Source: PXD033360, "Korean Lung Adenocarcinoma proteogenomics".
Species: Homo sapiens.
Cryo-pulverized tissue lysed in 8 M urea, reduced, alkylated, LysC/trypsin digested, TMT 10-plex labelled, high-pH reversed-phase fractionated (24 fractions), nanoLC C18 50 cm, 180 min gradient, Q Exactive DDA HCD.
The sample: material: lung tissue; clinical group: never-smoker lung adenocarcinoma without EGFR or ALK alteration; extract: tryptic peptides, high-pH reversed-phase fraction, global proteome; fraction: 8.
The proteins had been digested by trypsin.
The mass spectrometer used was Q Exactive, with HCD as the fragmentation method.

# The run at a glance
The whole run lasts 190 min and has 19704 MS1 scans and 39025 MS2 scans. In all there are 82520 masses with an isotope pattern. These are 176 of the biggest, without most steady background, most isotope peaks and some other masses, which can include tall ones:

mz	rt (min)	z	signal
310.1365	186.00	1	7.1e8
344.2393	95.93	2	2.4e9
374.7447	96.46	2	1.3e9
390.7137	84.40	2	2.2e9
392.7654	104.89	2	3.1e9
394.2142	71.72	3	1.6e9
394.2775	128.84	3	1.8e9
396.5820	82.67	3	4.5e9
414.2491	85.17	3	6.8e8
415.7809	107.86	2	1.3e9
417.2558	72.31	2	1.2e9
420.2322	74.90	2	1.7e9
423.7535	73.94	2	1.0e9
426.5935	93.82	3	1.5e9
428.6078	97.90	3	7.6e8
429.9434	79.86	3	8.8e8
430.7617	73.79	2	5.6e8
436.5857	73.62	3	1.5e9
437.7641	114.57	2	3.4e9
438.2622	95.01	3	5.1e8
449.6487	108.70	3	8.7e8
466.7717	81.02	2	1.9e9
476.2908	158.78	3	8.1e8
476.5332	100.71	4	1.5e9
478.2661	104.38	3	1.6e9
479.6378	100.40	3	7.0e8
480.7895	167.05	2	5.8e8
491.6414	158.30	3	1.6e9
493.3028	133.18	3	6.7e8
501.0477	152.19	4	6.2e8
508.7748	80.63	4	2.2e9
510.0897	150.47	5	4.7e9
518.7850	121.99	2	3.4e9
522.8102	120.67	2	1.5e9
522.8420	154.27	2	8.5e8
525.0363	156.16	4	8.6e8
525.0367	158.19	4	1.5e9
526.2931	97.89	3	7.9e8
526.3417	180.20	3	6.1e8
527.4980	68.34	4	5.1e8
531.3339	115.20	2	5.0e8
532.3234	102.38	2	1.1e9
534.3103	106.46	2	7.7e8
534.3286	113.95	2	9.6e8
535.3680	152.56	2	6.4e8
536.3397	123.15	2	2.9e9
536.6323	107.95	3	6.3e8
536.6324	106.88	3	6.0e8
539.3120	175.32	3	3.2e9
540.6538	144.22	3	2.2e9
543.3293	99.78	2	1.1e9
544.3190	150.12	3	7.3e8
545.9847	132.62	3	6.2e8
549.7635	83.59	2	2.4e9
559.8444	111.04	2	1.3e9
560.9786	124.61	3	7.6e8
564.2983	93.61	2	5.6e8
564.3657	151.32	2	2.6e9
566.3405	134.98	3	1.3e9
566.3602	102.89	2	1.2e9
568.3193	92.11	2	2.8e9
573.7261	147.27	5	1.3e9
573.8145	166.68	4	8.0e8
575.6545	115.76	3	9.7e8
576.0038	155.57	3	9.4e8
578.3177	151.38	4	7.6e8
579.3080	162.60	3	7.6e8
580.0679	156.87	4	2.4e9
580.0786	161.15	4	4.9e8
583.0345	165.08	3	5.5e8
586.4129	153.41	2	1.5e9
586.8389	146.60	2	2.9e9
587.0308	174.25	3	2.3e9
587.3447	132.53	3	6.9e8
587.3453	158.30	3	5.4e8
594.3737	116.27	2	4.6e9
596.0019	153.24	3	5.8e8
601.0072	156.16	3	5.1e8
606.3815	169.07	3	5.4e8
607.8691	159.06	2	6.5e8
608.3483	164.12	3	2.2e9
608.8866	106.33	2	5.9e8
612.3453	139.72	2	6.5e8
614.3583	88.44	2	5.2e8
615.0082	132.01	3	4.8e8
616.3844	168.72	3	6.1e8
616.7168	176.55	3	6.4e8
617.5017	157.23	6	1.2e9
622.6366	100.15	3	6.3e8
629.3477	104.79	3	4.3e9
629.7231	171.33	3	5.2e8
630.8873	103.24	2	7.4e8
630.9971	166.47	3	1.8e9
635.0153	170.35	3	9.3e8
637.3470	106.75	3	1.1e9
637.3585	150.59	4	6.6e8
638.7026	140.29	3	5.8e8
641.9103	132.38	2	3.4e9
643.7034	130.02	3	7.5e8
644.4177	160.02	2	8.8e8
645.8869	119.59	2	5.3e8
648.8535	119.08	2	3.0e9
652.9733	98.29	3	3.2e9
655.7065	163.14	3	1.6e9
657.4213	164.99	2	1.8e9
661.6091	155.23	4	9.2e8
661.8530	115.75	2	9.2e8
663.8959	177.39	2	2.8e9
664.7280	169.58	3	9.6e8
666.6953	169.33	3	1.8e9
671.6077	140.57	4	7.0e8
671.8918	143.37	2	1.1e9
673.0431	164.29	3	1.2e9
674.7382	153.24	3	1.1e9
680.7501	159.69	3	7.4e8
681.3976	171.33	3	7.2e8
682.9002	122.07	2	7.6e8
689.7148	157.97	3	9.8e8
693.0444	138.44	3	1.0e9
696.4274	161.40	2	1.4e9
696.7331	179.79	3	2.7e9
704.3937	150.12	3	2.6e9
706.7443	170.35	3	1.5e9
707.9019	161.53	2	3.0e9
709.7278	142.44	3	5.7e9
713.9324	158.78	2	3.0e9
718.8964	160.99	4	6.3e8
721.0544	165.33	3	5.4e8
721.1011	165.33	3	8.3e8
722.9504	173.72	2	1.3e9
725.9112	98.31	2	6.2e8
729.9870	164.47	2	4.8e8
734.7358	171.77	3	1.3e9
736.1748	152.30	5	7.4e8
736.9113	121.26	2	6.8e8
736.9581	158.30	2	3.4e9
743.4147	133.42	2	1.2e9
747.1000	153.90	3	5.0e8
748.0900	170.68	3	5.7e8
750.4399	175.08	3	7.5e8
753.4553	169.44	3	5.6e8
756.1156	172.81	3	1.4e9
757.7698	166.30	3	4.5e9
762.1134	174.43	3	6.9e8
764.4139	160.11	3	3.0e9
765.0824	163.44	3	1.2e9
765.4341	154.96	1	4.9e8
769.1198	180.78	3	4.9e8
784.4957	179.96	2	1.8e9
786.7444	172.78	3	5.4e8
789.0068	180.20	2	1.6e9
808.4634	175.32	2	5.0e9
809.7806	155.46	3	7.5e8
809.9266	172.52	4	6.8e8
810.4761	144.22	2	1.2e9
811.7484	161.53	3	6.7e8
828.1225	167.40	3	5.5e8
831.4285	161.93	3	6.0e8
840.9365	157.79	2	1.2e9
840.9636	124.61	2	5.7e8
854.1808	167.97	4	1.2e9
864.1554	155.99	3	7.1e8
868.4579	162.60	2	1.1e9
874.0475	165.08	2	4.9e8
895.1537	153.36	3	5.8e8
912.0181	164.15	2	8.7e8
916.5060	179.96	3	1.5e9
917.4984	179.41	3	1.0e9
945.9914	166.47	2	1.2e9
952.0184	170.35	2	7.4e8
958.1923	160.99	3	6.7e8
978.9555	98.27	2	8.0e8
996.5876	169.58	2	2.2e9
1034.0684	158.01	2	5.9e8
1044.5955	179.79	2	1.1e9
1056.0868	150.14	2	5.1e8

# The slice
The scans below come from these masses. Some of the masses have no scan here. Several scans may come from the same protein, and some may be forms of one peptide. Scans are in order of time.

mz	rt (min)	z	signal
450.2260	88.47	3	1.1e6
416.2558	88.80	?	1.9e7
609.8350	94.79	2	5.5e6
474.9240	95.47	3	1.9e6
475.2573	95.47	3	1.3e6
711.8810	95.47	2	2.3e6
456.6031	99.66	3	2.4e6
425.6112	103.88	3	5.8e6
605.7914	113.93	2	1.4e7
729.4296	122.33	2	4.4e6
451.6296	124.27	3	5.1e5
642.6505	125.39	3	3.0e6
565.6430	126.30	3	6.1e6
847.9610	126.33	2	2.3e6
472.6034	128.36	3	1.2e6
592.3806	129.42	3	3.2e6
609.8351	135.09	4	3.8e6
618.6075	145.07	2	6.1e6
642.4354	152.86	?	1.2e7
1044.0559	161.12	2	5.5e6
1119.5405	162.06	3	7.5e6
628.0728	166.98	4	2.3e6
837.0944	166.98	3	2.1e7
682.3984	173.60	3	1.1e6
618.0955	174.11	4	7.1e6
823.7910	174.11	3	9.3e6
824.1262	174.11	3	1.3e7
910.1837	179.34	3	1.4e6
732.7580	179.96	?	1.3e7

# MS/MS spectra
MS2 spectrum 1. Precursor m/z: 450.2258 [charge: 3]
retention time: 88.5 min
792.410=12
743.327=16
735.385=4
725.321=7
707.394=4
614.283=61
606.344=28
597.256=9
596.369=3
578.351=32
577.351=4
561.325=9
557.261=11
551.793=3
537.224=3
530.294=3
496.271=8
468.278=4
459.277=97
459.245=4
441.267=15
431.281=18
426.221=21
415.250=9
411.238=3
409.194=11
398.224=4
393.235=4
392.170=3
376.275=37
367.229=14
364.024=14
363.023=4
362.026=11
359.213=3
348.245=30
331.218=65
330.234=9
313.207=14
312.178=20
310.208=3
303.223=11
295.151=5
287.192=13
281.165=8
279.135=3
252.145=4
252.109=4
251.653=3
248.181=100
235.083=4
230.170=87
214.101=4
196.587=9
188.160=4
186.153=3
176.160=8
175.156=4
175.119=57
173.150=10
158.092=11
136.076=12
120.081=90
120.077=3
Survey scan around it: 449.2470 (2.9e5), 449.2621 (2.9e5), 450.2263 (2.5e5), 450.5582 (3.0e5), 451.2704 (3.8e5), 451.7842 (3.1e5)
Assigned peaks: {"y1 +R": 175.119, "y2 +H": 312.178, "y3 +N": 426.221, "y4 +M": 557.261, "y4^2+": 279.135, "y5 +G": 614.283, "y6 +E": 743.327, "b1 +(+229.16)-T": 331.218, "b2 +Q": 459.277, "b3 +F": 606.344, "b4 +E": 735.385, "b5 +G": 792.410, "y1-17": 158.092, "y2-17": 295.151, "y3-17": 409.194, "y5-17": 597.256, "y6-18": 725.321, "b2-18": 441.267, "a1": 303.223, "a2": 431.281, "a3": 578.351, "a4": 707.394, "internal NH": 252.109, "immonium F": 120.081, "tag ion": 230.170}
Candidate sequences:
  (+229.16)-TQFEGMNHR, 99%

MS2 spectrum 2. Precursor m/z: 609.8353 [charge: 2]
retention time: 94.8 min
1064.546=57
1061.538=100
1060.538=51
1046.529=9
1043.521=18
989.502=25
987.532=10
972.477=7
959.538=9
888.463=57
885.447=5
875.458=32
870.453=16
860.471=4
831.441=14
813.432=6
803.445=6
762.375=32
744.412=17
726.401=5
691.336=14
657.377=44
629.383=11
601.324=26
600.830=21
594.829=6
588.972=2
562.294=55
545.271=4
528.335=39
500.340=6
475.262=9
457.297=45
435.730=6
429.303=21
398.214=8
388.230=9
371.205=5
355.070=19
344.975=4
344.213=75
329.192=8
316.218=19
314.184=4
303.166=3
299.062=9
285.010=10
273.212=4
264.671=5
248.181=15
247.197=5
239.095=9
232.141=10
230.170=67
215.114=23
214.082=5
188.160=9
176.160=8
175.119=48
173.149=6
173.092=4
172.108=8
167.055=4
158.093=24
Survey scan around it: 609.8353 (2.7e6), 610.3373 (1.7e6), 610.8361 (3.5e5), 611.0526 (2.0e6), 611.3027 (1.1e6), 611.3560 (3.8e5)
Assigned peaks: {"y1 +R": 175.119, "y2 +G": 232.141, "y4 +GV": 388.230, "y5 +S": 475.262, "y6 +S": 562.294, "y7 +E": 691.336, "y8 +A": 762.375, "y9 +L": 875.458, "b1 +(+229.16)-N": 344.213, "b2 +L": 457.297, "b3 +A": 528.335, "b4 +E": 657.377, "b5 +S": 744.412, "b6 +S": 831.441, "b7 +G": 888.463, "b8 +V": 987.532, "y1-17": 158.093, "y2-17": 215.114, "y3-17": 314.184, "y4-17": 371.205, "y6-17": 545.271, "b5-18": 726.401, "b6-18": 813.432, "b7-18": 870.453, "a1": 316.218, "a2": 429.303, "a3": 500.340, "a4": 629.383, "a6": 803.445, "a7": 860.471, "a8": 959.538, "precursor-18^2+": 600.830, "precursor-17^2+": 601.324, "tag ion": 230.170}
Candidate sequences:
  (+229.16)-NLAESSGVGR, 99%

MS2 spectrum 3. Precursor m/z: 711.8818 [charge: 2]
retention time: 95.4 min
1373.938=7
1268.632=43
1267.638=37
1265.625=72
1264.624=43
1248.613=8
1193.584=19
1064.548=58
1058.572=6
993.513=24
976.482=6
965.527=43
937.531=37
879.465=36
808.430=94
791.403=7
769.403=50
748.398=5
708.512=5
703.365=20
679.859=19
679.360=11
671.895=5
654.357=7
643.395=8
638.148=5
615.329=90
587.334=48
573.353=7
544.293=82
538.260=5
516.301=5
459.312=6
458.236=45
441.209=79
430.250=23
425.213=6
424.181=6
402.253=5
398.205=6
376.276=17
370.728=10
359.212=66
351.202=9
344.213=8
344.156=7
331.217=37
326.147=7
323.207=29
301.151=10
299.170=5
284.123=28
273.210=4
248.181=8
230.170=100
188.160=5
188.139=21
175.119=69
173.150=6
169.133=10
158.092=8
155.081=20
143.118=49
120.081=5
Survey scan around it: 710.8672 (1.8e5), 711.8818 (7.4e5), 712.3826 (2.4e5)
Assigned peaks: {"y1 +R": 175.119, "y4 +PGE": 458.236, "y6 +PV": 654.357, "y8 +PG": 808.430, "y9 +A": 879.465, "y10 +N": 993.513, "y11 +A": 1064.548, "b1 +(+229.16)-E": 359.212, "b2 +A": 430.250, "b3 +N": 544.293, "b4 +A": 615.329, "b6 +PG": 769.403, "b8 +PV": 965.527, "y1-17": 158.092, "y3-17": 344.156, "y4-17": 441.209, "y8-17": 791.403, "y10-17": 976.482, "a1": 331.217, "a2": 402.253, "a3": 516.301, "a4": 587.334, "a8": 937.531, "precursor-17^2+": 703.365, "internal PG": 155.081, "internal PGE": 284.123, "internal PGPV": 351.202, "tag ion": 230.170}
Candidate sequences:
  (+229.16)-EANAPGPVPGER, 99%

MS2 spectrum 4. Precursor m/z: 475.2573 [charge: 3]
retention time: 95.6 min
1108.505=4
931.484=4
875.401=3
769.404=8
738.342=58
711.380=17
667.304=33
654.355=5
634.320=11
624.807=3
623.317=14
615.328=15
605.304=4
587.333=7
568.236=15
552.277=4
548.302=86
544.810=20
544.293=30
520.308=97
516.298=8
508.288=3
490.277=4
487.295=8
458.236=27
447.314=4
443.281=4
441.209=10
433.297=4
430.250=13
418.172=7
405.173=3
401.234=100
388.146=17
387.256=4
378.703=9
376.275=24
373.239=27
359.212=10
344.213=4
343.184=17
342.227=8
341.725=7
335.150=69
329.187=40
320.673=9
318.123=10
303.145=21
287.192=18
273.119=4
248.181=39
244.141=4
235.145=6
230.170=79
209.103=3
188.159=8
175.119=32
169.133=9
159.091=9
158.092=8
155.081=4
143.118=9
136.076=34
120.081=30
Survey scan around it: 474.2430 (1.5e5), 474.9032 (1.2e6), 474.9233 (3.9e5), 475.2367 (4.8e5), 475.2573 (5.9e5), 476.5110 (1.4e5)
Assigned peaks: {"y1 +R": 175.119, "y4 +PGE": 458.236, "y6 +PV": 654.355, "y7 +G": 711.380, "b1 +(+229.16)-E": 359.212, "b2 +A": 430.250, "b3 +N": 544.293, "b4 +A": 615.328, "b6 +PG": 769.404, "y1-17": 158.092, "y4-17": 441.209, "a3": 516.298, "a4": 587.333, "tag ion": 230.170}
Candidate sequences:
  (+229.16)-EANAPGPVPGER isolated at M+1, 99%

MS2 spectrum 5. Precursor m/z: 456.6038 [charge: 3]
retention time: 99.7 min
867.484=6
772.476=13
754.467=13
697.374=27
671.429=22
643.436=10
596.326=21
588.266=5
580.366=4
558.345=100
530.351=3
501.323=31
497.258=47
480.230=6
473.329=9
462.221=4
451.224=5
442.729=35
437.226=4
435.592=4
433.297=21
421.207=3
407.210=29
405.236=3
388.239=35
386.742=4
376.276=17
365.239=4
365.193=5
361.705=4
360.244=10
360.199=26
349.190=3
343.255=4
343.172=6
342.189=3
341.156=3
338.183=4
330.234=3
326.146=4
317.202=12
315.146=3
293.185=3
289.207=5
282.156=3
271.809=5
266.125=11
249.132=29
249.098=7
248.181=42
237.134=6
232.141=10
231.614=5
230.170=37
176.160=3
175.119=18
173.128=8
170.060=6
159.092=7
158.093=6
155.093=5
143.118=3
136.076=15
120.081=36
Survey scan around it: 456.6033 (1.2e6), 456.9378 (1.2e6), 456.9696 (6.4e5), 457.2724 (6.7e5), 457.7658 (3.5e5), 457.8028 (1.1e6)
Assigned peaks: {"y1 +R": 175.119, "y2 +G": 232.141, "y3 +Q": 360.199, "y4 +H": 497.258, "y4^2+": 249.132, "y5 +V": 596.326, "y6 +T": 697.374, "y6^2+": 349.190, "y8 +GI": 867.484, "b1 +(+229.16)-S": 317.202, "b2 +A": 388.239, "b3 +L": 501.323, "b4 +G": 558.345, "b5 +I": 671.429, "b6 +T": 772.476, "y1-17": 158.093, "y3-18": 342.189, "y3-17": 343.172, "y4-17": 480.230, "b6-18": 754.467, "a1": 289.207, "a2": 360.244, "a3": 473.329, "a4": 530.351, "a5": 643.436, "internal VH": 237.134, "internal HQ": 266.125, "internal TVH": 338.183, "internal VHQ": 365.193, "tag ion": 230.170}
Candidate sequences:
  (+229.16)-SALGITVHQGR, 99%

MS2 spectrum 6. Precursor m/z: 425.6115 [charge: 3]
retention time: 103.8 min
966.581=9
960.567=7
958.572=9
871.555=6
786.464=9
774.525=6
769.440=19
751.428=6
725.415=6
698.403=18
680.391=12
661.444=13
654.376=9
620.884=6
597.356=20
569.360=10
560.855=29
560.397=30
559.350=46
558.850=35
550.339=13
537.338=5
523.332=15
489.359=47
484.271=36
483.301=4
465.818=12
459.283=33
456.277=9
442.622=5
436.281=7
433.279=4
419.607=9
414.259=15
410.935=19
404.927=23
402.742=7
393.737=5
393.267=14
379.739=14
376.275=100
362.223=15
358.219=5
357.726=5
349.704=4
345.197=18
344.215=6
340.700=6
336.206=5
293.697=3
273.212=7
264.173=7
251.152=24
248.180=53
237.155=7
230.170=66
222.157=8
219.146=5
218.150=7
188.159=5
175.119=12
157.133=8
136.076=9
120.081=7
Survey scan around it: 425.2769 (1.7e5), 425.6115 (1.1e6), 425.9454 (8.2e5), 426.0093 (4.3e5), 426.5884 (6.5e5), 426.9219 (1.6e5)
Assigned peaks: {"y1 +K(+229.16)": 376.275, "y2 +I": 489.359, "y3 +A": 560.397, "y4 +T": 661.444, "y5 +L": 774.525, "y6^2+ +R": 465.818, "b1 +(+229.16)-D": 345.197, "b2^2+ +R": 251.152, "b4^2+ +LT": 358.219, "b5 +A": 786.464, "b5^2+": 393.737, "b2-17": 484.271, "b3-17": 597.356, "b4-17": 698.403, "b4-17^2+": 349.704, "b5-17": 769.440, "precursor-18^3+": 419.607, "tag ion": 230.170}
Candidate sequences:
  (+229.16)-DRLTAIK(+229.16), 99%

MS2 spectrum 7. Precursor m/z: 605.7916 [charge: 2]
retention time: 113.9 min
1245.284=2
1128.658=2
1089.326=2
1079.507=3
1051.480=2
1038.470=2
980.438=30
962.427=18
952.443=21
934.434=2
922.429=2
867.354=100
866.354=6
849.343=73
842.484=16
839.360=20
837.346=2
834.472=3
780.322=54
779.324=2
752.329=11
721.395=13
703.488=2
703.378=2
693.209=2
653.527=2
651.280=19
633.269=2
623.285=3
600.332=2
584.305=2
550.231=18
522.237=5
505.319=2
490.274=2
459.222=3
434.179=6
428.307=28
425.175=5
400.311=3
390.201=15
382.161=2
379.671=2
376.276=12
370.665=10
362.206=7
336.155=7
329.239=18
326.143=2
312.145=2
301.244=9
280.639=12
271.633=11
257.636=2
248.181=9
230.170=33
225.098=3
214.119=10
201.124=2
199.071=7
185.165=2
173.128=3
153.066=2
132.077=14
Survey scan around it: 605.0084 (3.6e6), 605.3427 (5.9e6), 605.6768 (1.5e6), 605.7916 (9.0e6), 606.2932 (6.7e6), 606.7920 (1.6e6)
Assigned peaks: nothing assigned
Candidate sequences: not identified

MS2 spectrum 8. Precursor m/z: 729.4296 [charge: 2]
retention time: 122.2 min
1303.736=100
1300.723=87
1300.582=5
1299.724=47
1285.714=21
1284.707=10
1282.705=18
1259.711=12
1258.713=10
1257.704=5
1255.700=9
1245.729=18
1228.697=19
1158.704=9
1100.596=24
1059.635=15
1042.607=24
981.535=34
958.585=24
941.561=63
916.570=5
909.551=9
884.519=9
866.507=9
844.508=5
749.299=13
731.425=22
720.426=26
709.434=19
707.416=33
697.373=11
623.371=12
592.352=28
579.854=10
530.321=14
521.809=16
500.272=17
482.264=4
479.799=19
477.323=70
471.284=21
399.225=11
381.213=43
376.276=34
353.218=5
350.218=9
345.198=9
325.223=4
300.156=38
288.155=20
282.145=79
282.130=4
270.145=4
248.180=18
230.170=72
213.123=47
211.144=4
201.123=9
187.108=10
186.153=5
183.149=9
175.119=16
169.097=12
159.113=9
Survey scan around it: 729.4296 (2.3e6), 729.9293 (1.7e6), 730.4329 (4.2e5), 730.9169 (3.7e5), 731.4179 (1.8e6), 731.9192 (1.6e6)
Assigned peaks: {"y1 +K(+229.16)": 376.276, "y2 +T": 477.323, "y3 +D": 592.352, "y6 +PIR": 958.585, "y6^2+": 479.799, "y7 +T": 1059.635, "y7^2+": 530.321, "y8 +V": 1158.704, "y8^2+": 579.854, "y9 +S": 1245.729, "y9^2+": 623.371, "b2 +(+42.01)-AV": 213.123, "b3 +S": 300.156, "b4 +V": 399.225, "b5 +T": 500.272, "b8 +PIR": 866.507, "b9 +D": 981.535, "y4-17": 731.425, "y5-17": 844.508, "y6-17": 941.561, "y6-17^2+": 471.284, "y7-17": 1042.607, "y7-17^2+": 521.809, "y9-17": 1228.697, "b3-18": 282.145, "b4-18": 381.213, "b5-18": 482.264, "precursor-18^2+": 720.426, "internal VS-28": 159.113, "internal VS-18": 169.097, "internal PI-28": 183.149, "internal VS": 187.108, "internal VT": 201.123, "internal PI": 211.144, "internal SVT-18": 270.145, "internal SVT": 288.155, "tag ion": 230.170}
Candidate sequences:
  (+42.01)-AVSVTPIRDTK(+229.16), 99%

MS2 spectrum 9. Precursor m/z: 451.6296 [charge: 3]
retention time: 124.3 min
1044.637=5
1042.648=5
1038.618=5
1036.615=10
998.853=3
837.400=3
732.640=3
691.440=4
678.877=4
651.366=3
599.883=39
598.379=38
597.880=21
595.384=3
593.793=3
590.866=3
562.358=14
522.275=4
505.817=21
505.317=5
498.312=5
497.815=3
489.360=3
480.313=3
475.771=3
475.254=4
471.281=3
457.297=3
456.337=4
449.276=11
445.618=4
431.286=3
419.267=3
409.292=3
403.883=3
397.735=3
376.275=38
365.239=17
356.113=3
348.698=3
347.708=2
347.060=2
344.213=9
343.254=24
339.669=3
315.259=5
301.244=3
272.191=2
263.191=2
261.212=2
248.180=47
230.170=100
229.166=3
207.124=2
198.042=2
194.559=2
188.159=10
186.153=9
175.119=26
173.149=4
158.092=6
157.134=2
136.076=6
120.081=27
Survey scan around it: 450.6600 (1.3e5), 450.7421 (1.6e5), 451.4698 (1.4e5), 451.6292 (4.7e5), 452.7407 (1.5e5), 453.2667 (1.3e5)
Assigned peaks: nothing assigned
Candidate sequences: none found

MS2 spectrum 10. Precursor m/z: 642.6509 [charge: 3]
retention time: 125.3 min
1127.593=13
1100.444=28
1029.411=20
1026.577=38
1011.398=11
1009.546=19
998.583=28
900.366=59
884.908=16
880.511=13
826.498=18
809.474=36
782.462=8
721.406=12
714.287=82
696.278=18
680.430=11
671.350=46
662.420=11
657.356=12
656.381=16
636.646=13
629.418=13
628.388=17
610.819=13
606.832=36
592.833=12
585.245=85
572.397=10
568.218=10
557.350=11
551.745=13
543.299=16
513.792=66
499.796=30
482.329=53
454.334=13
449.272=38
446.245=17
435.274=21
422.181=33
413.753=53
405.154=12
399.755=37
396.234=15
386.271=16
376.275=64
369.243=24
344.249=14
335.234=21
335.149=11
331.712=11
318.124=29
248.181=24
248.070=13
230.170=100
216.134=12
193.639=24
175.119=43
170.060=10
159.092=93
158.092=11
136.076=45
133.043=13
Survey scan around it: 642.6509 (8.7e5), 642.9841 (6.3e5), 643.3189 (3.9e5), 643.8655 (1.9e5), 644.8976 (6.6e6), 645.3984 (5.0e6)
Assigned peaks: {"y1 +R": 175.119, "y2 +C(+57.02)": 335.149, "y3 +S": 422.181, "y4 +Y": 585.245, "y5 +E": 714.287, "y6 +W": 900.366, "y7 +E": 1029.411, "y8 +A": 1100.444, "b1 +(+229.16)-R": 386.271, "b1^2+": 193.639, "b5": 826.498, "b5^2+": 413.753, "b6^2+ +A": 449.272, "b7 +E": 1026.577, "b7^2+": 513.792, "b8^2+ +W": 606.832, "b9^2+ +E": 671.350, "y1-17": 158.092, "y2-17": 318.124, "y3-17": 405.154, "y4-17": 568.218, "y5-18": 696.278, "y7-18": 1011.398, "b2-17": 482.329, "b4-17": 680.430, "b5-17": 809.474, "b6-17": 880.511, "b7-17": 1009.546, "a7": 998.583, "precursor-18^3+": 636.646, "internal SC(+57.02)": 248.070, "immonium C(cam)": 133.043, "immonium Y": 136.076, "immonium W": 159.092, "tag ion": 230.170}
Candidate sequences:
  (+229.16)-RLPTEAEWEYSC(+57.02)R, 99%

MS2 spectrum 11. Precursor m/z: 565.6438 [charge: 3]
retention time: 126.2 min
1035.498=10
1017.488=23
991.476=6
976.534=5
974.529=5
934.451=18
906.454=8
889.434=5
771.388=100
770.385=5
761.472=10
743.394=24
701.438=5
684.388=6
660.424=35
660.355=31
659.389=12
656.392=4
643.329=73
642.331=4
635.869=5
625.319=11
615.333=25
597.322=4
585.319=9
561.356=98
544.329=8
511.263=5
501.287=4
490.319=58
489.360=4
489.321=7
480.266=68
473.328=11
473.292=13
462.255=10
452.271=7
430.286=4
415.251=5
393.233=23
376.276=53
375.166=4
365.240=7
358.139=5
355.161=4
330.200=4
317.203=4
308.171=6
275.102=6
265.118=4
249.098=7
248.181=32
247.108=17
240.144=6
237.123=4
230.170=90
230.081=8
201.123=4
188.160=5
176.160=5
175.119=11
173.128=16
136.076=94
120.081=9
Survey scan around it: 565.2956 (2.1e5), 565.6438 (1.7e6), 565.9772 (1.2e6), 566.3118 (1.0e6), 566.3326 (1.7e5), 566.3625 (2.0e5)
Assigned peaks: {"y1 +K(+229.16)": 376.276, "y2 +N": 490.319, "y3 +A": 561.356, "y4 +V": 660.424, "y5 +T": 761.472, "b1 +(+229.16)-Y": 393.233, "b2 +S": 480.266, "b3 +Y": 643.329, "b4 +Q": 771.388, "b5 +Y": 934.451, "b6 +T": 1035.498, "y2-17": 473.292, "y3-17": 544.329, "b2-18": 462.255, "b3-18": 625.319, "b6-18": 1017.488, "a1": 365.240, "a2": 452.271, "a3": 615.333, "a4": 743.394, "a5": 906.454, "internal TV-28": 173.128, "internal TV": 201.123, "internal YT-28": 237.123, "internal YT-18": 247.108, "internal YT": 265.118, "immonium Y": 136.076, "tag ion": 230.170}
Candidate sequences:
  (+229.16)-YSYQYTVANK(+229.16), 99%

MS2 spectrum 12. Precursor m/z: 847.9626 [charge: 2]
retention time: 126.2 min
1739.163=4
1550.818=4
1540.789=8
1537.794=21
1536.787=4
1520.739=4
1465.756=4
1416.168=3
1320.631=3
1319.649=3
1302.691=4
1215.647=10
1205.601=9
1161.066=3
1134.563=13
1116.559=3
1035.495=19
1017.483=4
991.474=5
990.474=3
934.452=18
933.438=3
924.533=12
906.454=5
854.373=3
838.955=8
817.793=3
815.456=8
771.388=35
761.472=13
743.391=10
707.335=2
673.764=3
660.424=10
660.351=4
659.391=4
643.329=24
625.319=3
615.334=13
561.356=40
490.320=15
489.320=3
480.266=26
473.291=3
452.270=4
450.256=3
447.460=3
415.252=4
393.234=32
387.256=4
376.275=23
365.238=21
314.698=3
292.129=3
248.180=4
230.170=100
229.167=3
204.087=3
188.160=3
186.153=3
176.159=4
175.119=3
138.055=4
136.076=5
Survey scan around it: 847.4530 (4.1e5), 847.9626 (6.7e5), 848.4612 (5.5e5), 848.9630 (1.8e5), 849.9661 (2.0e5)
Same neutral mass as scan 11, at another charge and at about the same time. The peaks in common include that scan's b4, b5, b6, y1, y2, y3, y4 and y5.
Assigned peaks: {"y1 +K(+229.16)": 376.275, "y2 +N": 490.320, "y3 +A": 561.356, "y4 +V": 660.424, "y5 +T": 761.472, "y6 +Y": 924.533, "y8 +YQ": 1215.647, "y9 +S": 1302.691, "b1 +(+229.16)-Y": 393.234, "b2 +S": 480.266, "b3 +Y": 643.329, "b4 +Q": 771.388, "b5 +Y": 934.452, "b6 +T": 1035.495, "b7 +V": 1134.563, "b8 +A": 1205.601, "b9 +N": 1319.649, "y2-17": 473.291, "b3-18": 625.319, "b6-18": 1017.483, "b7-18": 1116.559, "a1": 365.238, "a2": 452.270, "a3": 615.334, "a4": 743.391, "a5": 906.454, "precursor-18^2+": 838.955, "internal YQ": 292.129, "immonium Y": 136.076, "tag ion": 230.170}
Candidate sequences:
  (+229.16)-YSYQYTVANK(+229.16), 99%

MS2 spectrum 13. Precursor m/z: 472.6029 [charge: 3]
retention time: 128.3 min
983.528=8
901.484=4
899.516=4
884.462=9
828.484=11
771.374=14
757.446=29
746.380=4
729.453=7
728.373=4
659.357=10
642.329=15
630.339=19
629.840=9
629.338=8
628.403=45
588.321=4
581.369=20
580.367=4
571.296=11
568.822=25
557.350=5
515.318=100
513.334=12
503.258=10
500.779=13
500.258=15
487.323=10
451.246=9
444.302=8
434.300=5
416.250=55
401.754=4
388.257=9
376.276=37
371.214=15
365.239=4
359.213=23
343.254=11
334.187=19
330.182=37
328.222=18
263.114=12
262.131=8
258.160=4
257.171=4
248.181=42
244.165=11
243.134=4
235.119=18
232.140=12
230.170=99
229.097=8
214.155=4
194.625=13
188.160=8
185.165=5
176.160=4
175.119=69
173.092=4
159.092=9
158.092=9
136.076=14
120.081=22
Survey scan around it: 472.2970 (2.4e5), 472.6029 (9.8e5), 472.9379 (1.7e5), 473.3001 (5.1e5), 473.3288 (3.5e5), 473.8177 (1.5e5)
Assigned peaks: {"y1 +R": 175.119, "y3^2+ +GR": 194.625, "y5 +AE": 588.321, "y6 +A": 659.357, "y6^2+": 330.182, "y8 +IE": 901.484, "y8^2+": 451.246, "y9^2+ +V": 500.779, "y9^3+": 334.187, "b1 +(+229.16)-W": 416.250, "b2 +V": 515.318, "b3 +I": 628.403, "b4 +E": 757.446, "b5 +A": 828.484, "b6 +A": 899.516, "y1-17": 158.092, "y3-17": 371.214, "y4-17": 500.258, "y5-17": 571.296, "y6-17": 642.329, "y7-17": 771.374, "y8-17": 884.462, "y9-17": 983.528, "a1": 388.257, "a2": 487.323, "a4": 729.453, "internal IE": 243.134, "immonium W": 159.092, "tag ion": 230.170}
Candidate sequences:
  (+229.16)-WVIEAAEGRR, 99%

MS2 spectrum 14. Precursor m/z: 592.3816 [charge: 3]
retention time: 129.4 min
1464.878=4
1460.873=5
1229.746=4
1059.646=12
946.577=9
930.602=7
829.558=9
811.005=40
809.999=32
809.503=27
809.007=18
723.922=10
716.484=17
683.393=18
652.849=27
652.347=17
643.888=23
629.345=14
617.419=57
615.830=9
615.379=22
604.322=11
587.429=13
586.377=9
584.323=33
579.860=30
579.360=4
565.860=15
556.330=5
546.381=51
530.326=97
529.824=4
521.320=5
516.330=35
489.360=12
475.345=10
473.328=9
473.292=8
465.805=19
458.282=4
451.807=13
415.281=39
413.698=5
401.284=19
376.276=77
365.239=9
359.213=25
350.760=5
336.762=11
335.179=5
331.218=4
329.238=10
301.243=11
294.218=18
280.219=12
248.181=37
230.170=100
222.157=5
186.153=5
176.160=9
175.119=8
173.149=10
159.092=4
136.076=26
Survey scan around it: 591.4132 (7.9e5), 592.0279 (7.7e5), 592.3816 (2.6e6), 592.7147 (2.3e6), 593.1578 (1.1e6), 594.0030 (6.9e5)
Assigned peaks: {"y1 +K(+229.16)": 376.276, "y2 +L": 489.360, "y3 +G": 546.381, "y4 +A": 617.419, "y5 +V": 716.484, "y7 +TE": 946.577, "y8^3+ +E": 359.213, "b1 +(+229.16)-K(+229.16)": 587.429, "b1^2+": 294.218, "b2^2+ +I": 350.760, "b3 +E": 829.558, "b3^2+": 415.281, "b4 +T": 930.602, "b4^2+": 465.805, "b5 +E": 1059.646, "b5^2+": 530.326, "b6^2+ +V": 579.860, "b7 +A": 1229.746, "b7^2+": 615.379, "b8^2+ +G": 643.888, "b5-18^2+": 521.320, "precursor-18^3+": 586.377, "tag ion": 230.170}
Candidate sequences:
  (+229.16)-K(+229.16)IETEVAGLK(+229.16), 99%

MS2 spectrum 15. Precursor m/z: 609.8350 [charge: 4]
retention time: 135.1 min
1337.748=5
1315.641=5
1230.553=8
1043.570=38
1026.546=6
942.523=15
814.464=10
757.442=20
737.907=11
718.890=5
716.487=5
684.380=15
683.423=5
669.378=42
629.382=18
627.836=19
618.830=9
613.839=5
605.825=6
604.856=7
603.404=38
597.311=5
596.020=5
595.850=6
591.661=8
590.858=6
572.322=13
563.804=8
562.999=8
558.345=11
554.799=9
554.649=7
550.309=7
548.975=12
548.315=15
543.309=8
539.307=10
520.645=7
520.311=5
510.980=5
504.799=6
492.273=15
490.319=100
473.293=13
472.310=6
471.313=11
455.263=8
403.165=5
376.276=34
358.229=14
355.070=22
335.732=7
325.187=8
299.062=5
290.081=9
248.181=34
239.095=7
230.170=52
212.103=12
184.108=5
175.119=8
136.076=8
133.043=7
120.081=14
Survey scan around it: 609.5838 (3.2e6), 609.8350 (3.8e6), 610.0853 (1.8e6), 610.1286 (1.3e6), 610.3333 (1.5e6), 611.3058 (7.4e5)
Assigned peaks: {"y1 +K(+229.16)": 376.276, "y2 +N": 490.319, "y3 +I": 603.404, "y4 +L": 716.487, "b1 +(+229.16)-Q": 358.229, "b2 +L": 471.313, "b3 +S": 558.345, "b4 +A": 629.382, "b5 +Q": 757.442, "b6 +G": 814.464, "b7 +Q": 942.523, "y2-18": 472.310, "y2-17": 473.293, "internal LC(+57.02)E": 403.165, "immonium C(cam)": 133.043, "tag ion": 230.170}
Candidate sequences:
  (+229.16)-QLSAQGQM(+15.99)TQLC(+57.02)ELINK(+229.16), 90%

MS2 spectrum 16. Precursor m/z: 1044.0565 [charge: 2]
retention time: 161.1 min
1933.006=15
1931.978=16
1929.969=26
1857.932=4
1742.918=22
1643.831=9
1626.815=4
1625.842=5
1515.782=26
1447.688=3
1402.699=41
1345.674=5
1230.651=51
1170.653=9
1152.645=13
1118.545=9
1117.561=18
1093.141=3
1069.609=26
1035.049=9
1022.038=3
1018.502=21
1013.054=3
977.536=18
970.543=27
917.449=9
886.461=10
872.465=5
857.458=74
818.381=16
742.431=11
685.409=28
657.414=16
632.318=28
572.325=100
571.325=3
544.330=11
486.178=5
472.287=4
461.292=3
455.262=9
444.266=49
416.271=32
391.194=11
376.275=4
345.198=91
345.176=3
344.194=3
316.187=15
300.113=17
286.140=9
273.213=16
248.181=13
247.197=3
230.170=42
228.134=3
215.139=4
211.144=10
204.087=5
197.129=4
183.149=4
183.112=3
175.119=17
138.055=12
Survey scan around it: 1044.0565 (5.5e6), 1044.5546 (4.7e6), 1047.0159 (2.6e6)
Assigned peaks: {"y3 +PLS": 316.187, "y4 +R": 472.287, "y5 +C(+57.02)": 632.318, "y7 +GE": 818.381, "y8 +V": 917.449, "y9 +T": 1018.502, "y10 +V": 1117.561, "y11 +I": 1230.651, "y12 +D": 1345.674, "y13 +G": 1402.699, "y14 +I": 1515.782, "y15 +Q": 1643.831, "y16 +V": 1742.918, "b1 +(+229.16)-D": 345.198, "b2 +V": 444.266, "b3 +Q": 572.325, "b4 +I": 685.409, "b5 +G": 742.431, "b6 +D": 857.458, "b7 +I": 970.543, "b8 +V": 1069.609, "b9 +T": 1170.653, "b14^2+": 886.461, "y4-17": 455.262, "y15-18": 1625.842, "y15-17": 1626.815, "b9-18": 1152.645, "a2": 416.271, "a3": 544.330, "a4": 657.414, "precursor-18^2+": 1035.049, "internal PL-28": 183.149, "internal PL": 211.144, "internal VQ": 228.134, "internal IGD": 286.140, "tag ion": 230.170}
Candidate sequences:
  (+229.16)-DVQIGDIVTVGEC(+57.02)RPLS, 99%

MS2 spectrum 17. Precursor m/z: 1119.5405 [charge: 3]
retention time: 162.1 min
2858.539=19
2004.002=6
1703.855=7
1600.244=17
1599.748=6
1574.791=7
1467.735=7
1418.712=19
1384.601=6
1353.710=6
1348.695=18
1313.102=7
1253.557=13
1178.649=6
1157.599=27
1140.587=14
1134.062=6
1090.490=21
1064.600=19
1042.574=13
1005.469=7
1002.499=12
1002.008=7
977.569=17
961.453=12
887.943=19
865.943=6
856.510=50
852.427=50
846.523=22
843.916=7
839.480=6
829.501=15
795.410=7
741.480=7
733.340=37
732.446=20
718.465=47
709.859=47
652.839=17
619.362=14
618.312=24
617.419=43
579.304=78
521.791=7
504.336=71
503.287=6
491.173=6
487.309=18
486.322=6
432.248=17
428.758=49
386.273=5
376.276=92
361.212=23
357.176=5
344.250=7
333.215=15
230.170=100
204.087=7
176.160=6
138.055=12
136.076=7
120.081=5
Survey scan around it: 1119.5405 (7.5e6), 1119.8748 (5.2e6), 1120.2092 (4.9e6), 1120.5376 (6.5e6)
Assigned peaks: {"y1 +K(+229.16)": 376.276, "y3 +NE": 619.362, "y4 +L": 732.446, "y9": 1348.695, "y11 +PE": 1574.791, "y12^2+ +R": 865.943, "y16^2+": 1134.062, "b1 +(+229.16)-M": 361.212, "b2 +A": 432.248, "b3 +A": 503.287, "b4 +D": 618.312, "b5 +D": 733.340, "b7 +VE": 961.453, "b8 +E": 1090.490, "b9 +Y": 1253.557, "b10 +M": 1384.601, "b20^2+": 1313.102, "y2-18": 487.309, "a1": 333.215, "internal QDL": 357.176, "immonium F": 120.081, "immonium Y": 136.076, "tag ion": 230.170}
Candidate sequences:
  (+229.16)-MAADDVEEYMIERPEPEFQDLNEK(+229.16), 99%

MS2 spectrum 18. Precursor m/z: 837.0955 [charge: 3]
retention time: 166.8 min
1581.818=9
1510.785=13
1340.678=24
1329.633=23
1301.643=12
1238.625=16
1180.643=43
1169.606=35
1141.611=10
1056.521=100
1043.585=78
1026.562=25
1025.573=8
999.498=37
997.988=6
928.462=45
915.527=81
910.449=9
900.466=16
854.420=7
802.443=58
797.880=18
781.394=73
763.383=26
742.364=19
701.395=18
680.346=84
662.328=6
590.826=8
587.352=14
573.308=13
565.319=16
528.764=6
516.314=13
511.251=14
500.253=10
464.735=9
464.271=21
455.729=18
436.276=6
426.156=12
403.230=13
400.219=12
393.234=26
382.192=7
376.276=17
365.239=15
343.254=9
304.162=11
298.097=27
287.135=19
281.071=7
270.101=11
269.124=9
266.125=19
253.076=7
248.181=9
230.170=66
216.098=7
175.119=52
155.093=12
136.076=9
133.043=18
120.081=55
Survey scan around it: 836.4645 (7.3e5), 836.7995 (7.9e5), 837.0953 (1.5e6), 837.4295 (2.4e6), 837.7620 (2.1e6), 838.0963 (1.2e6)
Assigned peaks: {"y1 +R": 175.119, "y2 +E": 304.162, "y3 +V": 403.230, "y4 +L": 516.314, "y5 +A": 587.352, "y6 +N": 701.395, "y7 +T": 802.443, "y8 +L": 915.527, "y9 +Q": 1043.585, "y10 +H": 1180.643, "y10^2+": 590.826, "y11 +C(+57.02)": 1340.678, "y13 +GL": 1510.785, "y14 +A": 1581.818, "b1 +(+229.16)-Y": 393.234, "b2 +A": 464.271, "b3 +T": 565.319, "b4 +D": 680.346, "b5 +T": 781.394, "b6 +F": 928.462, "b7 +A": 999.498, "b8 +G": 1056.521, "b9 +L": 1169.606, "b10 +C(+57.02)": 1329.633, "b12^2+ +HQ": 797.880, "b13^2+ +L": 854.420, "y2-17": 287.135, "y9-18": 1025.573, "y9-17": 1026.562, "b5-18": 763.383, "b6-18": 910.449, "a1": 365.239, "a2": 436.276, "a6": 900.466, "a9": 1141.611, "a10": 1301.643, "internal TN": 216.098, "internal HQ": 266.125, "internal C(+57.02)H-28": 270.101, "internal C(+57.02)H": 298.097, "internal LTNA": 400.219, "internal C(+57.02)HQ": 426.156, "immonium F": 120.081, "immonium C(cam)": 133.043, "immonium Y": 136.076, "tag ion": 230.170}
Candidate sequences:
  (+229.16)-YATDTFAGLC(+57.02)HQLTNALVER, 99%

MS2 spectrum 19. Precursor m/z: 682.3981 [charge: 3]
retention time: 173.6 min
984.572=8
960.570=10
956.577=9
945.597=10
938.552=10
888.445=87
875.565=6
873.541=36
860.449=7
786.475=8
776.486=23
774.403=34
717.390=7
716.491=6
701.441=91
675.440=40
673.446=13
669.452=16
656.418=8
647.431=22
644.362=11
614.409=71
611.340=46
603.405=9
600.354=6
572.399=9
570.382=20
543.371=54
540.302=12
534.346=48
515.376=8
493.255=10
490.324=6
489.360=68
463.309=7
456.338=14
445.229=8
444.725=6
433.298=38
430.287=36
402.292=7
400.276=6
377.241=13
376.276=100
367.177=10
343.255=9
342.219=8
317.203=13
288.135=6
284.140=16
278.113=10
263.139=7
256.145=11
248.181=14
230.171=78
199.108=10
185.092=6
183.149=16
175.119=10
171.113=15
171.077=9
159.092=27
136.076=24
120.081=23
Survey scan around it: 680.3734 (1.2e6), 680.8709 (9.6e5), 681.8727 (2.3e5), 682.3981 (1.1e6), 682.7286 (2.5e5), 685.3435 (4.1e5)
Assigned peaks: {"y1 +K(+229.16)": 376.276, "y2 +L": 489.360, "y3 +W": 675.440, "y4 +T": 776.486, "y5 +P": 873.541, "y6 +S": 960.570, "b1 +(+229.16)-S": 317.203, "b2 +L": 430.287, "b3 +L": 543.371, "b4 +A": 614.409, "b5 +S": 701.441, "b7 +PW": 984.572, "a2": 402.292, "a3": 515.376, "a5": 673.446, "a7": 956.577, "internal PT-28": 171.113, "internal SP": 185.092, "internal PT": 199.108, "internal PW-28": 256.145, "internal PW": 284.140, "internal WT": 288.135, "immonium W": 159.092, "tag ion": 230.171}
Candidate sequences:
  (+229.16)-SLLASPWTSPTWLK(+229.16), 99%

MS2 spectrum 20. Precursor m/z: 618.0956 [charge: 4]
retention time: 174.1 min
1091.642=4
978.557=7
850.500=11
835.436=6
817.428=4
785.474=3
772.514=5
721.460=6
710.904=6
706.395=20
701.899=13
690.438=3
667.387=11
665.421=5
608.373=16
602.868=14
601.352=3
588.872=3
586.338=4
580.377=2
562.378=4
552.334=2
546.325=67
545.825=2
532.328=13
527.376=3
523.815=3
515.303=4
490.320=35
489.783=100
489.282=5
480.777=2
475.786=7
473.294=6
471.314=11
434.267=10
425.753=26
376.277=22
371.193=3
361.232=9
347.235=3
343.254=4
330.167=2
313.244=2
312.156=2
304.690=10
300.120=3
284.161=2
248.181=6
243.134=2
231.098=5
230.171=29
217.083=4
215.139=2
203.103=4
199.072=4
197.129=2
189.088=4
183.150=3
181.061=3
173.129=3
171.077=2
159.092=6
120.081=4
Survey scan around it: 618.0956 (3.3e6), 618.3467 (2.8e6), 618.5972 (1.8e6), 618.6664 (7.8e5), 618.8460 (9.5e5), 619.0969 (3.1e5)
Assigned peaks: {"y1 +K(+229.16)": 376.277, "y2 +N": 490.320, "y4 +SE": 706.395, "y5 +E": 835.436, "b1 +(+229.16)-I": 343.254, "b2 +Q": 471.314, "b3 +H": 608.373, "b3^2+": 304.690, "b4 +L": 721.460, "b4^2+": 361.232, "b5 +E": 850.500, "b5^2+": 425.753, "b6 +Q": 978.557, "b6^2+": 489.783, "b7 +L": 1091.642, "b7^2+": 546.325, "b8^2+ +L": 602.868, "b9^2+ +E": 667.387, "b10^2+ +S": 710.904, "y2-17": 473.294, "y3-18": 601.352, "y5-18": 817.428, "b6-18^2+": 480.777, "b10-18^2+": 701.899, "a3": 580.377, "internal ES-28": 189.088, "internal IT-18": 197.129, "internal ES-18": 199.072, "internal TE-28": 203.103, "internal IT": 215.139, "internal ES": 217.083, "internal TE": 231.098, "internal LE": 243.134, "internal LES-18": 312.156, "internal LES": 330.167, "internal LEQ": 371.193, "tag ion": 230.171}
Candidate sequences:
  (+229.16)-IQHLEQLLESITESENK(+229.16), 99%

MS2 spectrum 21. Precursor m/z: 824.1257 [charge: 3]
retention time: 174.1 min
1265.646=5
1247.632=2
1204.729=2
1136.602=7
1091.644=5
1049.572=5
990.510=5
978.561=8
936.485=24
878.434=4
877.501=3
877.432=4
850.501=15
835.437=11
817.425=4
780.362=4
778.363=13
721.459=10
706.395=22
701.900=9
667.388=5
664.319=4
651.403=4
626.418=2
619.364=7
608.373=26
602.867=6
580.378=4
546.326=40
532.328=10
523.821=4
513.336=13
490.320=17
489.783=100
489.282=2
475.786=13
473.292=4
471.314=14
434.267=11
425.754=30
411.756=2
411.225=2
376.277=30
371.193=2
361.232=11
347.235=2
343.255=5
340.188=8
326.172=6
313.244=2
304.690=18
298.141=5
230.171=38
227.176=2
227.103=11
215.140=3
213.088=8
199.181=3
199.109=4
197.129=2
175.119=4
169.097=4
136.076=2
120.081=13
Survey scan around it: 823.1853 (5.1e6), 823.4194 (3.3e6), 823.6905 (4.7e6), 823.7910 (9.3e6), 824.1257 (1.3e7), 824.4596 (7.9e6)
Assigned peaks: {"y1 +K(+229.16)": 376.277, "y2 +N": 490.320, "y3 +E": 619.364, "y4 +S": 706.395, "y5 +E": 835.437, "y6 +T": 936.485, "y7 +I": 1049.572, "y8 +S": 1136.602, "y9 +E": 1265.646, "b1 +(+229.16)-I": 343.255, "b2 +Q": 471.314, "b3 +H": 608.373, "b3^2+": 304.690, "b4 +L": 721.459, "b4^2+": 361.232, "b5 +E": 850.501, "b5^2+": 425.754, "b6 +Q": 978.561, "b6^2+": 489.783, "b7 +L": 1091.644, "b7^2+": 546.326, "b8 +L": 1204.729, "b8^2+": 602.867, "b9^2+ +E": 667.388, "y2-17": 473.292, "y5-18": 817.425, "y9-18": 1247.632, "b10-18^2+": 701.900, "a3": 580.378, "internal IT-18": 197.129, "internal LL-28": 199.181, "internal IT": 215.140, "internal LL": 227.176, "internal LEQ": 371.193, "tag ion": 230.171}
Candidate sequences:
  (+229.16)-IQHLEQLLESITESENK(+229.16) isolated at M+1, 99%

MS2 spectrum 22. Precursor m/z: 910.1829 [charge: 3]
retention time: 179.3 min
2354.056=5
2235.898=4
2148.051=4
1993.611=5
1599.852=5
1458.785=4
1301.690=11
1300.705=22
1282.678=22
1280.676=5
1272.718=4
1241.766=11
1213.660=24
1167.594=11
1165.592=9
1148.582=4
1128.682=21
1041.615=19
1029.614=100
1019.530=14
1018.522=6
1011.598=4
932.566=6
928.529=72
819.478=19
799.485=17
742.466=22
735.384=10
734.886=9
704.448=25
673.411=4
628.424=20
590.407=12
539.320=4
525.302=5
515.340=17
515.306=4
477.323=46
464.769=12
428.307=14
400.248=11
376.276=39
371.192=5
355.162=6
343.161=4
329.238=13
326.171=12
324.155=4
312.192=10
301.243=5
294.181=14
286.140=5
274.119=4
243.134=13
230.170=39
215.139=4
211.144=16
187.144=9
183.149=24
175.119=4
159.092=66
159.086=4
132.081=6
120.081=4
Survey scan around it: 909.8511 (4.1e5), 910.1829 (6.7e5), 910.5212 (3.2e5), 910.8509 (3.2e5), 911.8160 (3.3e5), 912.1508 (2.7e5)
Assigned peaks: {"y1 +K(+229.16)": 376.276, "y2 +T": 477.323, "y3 +L": 590.407, "y4 +N": 704.448, "y5 +D": 819.478, "y6 +L": 932.566, "y7 +P": 1029.614, "y7^2+": 515.306, "y8 +V": 1128.682, "y9 +I": 1241.766, "b1 +(+229.16)-V": 329.238, "b2 +V": 428.307, "b3 +S": 515.340, "b4 +L": 628.424, "b5 +N": 742.466, "b6 +G": 799.485, "b7 +E": 928.529, "b8 +L": 1041.615, "b10 +GD": 1213.660, "b11 +S": 1300.705, "b13 +WI": 1599.852, "y7-18": 1011.598, "b11-18": 1282.678, "a1": 301.243, "internal PL-28": 183.149, "internal LT-28": 187.144, "internal PL": 211.144, "internal LT": 215.139, "internal EL": 243.134, "internal SW": 274.119, "internal LGD": 286.140, "internal PLD": 326.171, "internal LDN": 343.161, "immonium W": 159.092, "tag ion": 230.170}
Candidate sequences:
  (+229.16)-VVSLNGELGDSWIVPLDNLTK(+229.16) isolated at M+1, 99%

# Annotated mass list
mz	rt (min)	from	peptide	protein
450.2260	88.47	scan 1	(+229.16)-TQFEGMNHR	SYNE2
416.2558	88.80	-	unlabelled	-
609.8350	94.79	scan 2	(+229.16)-NLAESSGVGR	MICALL2
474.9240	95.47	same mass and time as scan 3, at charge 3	(+229.16)-EANAPGPVPGER	SUMF1
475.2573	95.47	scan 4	(+229.16)-EANAPGPVPGER isolated at M+1	SUMF1
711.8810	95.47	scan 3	(+229.16)-EANAPGPVPGER	SUMF1
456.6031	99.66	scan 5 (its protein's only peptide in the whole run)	(+229.16)-SALGITVHQGR	KEAP1 (rests on one peptide)
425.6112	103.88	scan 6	(+229.16)-DRLTAIK(+229.16)	SYNE2
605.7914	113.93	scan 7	unlabelled	-
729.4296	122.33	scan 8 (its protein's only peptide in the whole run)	(+42.01)-AVSVTPIRDTK(+229.16)	MBNL1 (rests on one peptide)
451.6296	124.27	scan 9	unlabelled	-
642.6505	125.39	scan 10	(+229.16)-RLPTEAEWEYSC(+57.02)R	SUMF1
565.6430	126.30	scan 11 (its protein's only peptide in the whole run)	(+229.16)-YSYQYTVANK(+229.16)	ERGIC1 (rests on one peptide)
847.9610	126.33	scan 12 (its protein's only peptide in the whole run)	(+229.16)-YSYQYTVANK(+229.16)	ERGIC1 (rests on one peptide)
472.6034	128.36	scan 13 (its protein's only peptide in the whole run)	(+229.16)-WVIEAAEGRR	SEZ6L2 (rests on one peptide)
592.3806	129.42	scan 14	(+229.16)-K(+229.16)IETEVAGLK(+229.16)	MCUR1
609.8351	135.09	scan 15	(+229.16)-QLSAQGQM(+15.99)TQLC(+57.02)ELINK(+229.16)	COPS3
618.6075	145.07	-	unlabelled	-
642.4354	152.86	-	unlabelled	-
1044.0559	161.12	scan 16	(+229.16)-DVQIGDIVTVGEC(+57.02)RPLS	RPS11
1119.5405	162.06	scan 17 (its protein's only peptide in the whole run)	(+229.16)-MAADDVEEYMIERPEPEFQDLNEK(+229.16)	PDCD10 (rests on one peptide)
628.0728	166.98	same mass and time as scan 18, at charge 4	(+229.16)-YATDTFAGLC(+57.02)HQLTNALVER	COPS3
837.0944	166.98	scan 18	(+229.16)-YATDTFAGLC(+57.02)HQLTNALVER	COPS3
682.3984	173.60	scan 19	(+229.16)-SLLASPWTSPTWLK(+229.16)	GBA1
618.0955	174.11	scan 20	(+229.16)-IQHLEQLLESITESENK(+229.16)	SYNE2
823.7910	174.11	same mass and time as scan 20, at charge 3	(+229.16)-IQHLEQLLESITESENK(+229.16)	SYNE2
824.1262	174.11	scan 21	(+229.16)-IQHLEQLLESITESENK(+229.16) isolated at M+1	SYNE2
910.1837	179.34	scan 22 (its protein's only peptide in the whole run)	(+229.16)-VVSLNGELGDSWIVPLDNLTK(+229.16) isolated at M+1	PODXL (rests on one peptide)
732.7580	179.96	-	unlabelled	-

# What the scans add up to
- Scans 1, 6, 20 and 21: 3 peptides of Nesprin-2 (SYNE2, Q8WXH0). These scans cover residues 1306-1314, 2986-2992 and 5162-5178 of its 6885 residues.
- Scans 3, 4 and 10: 2 peptides of Formylglycine-generating enzyme (SUMF1, Q8NBK3). These scans cover residues 73-84 and 224-236 of its 374 residues.
- Scans 15 and 18: 2 peptides of COP9 signalosome complex subunit 3 (COPS3, Q9UNS2). These scans cover residues 14-30 and 95-114 of its 423 residues.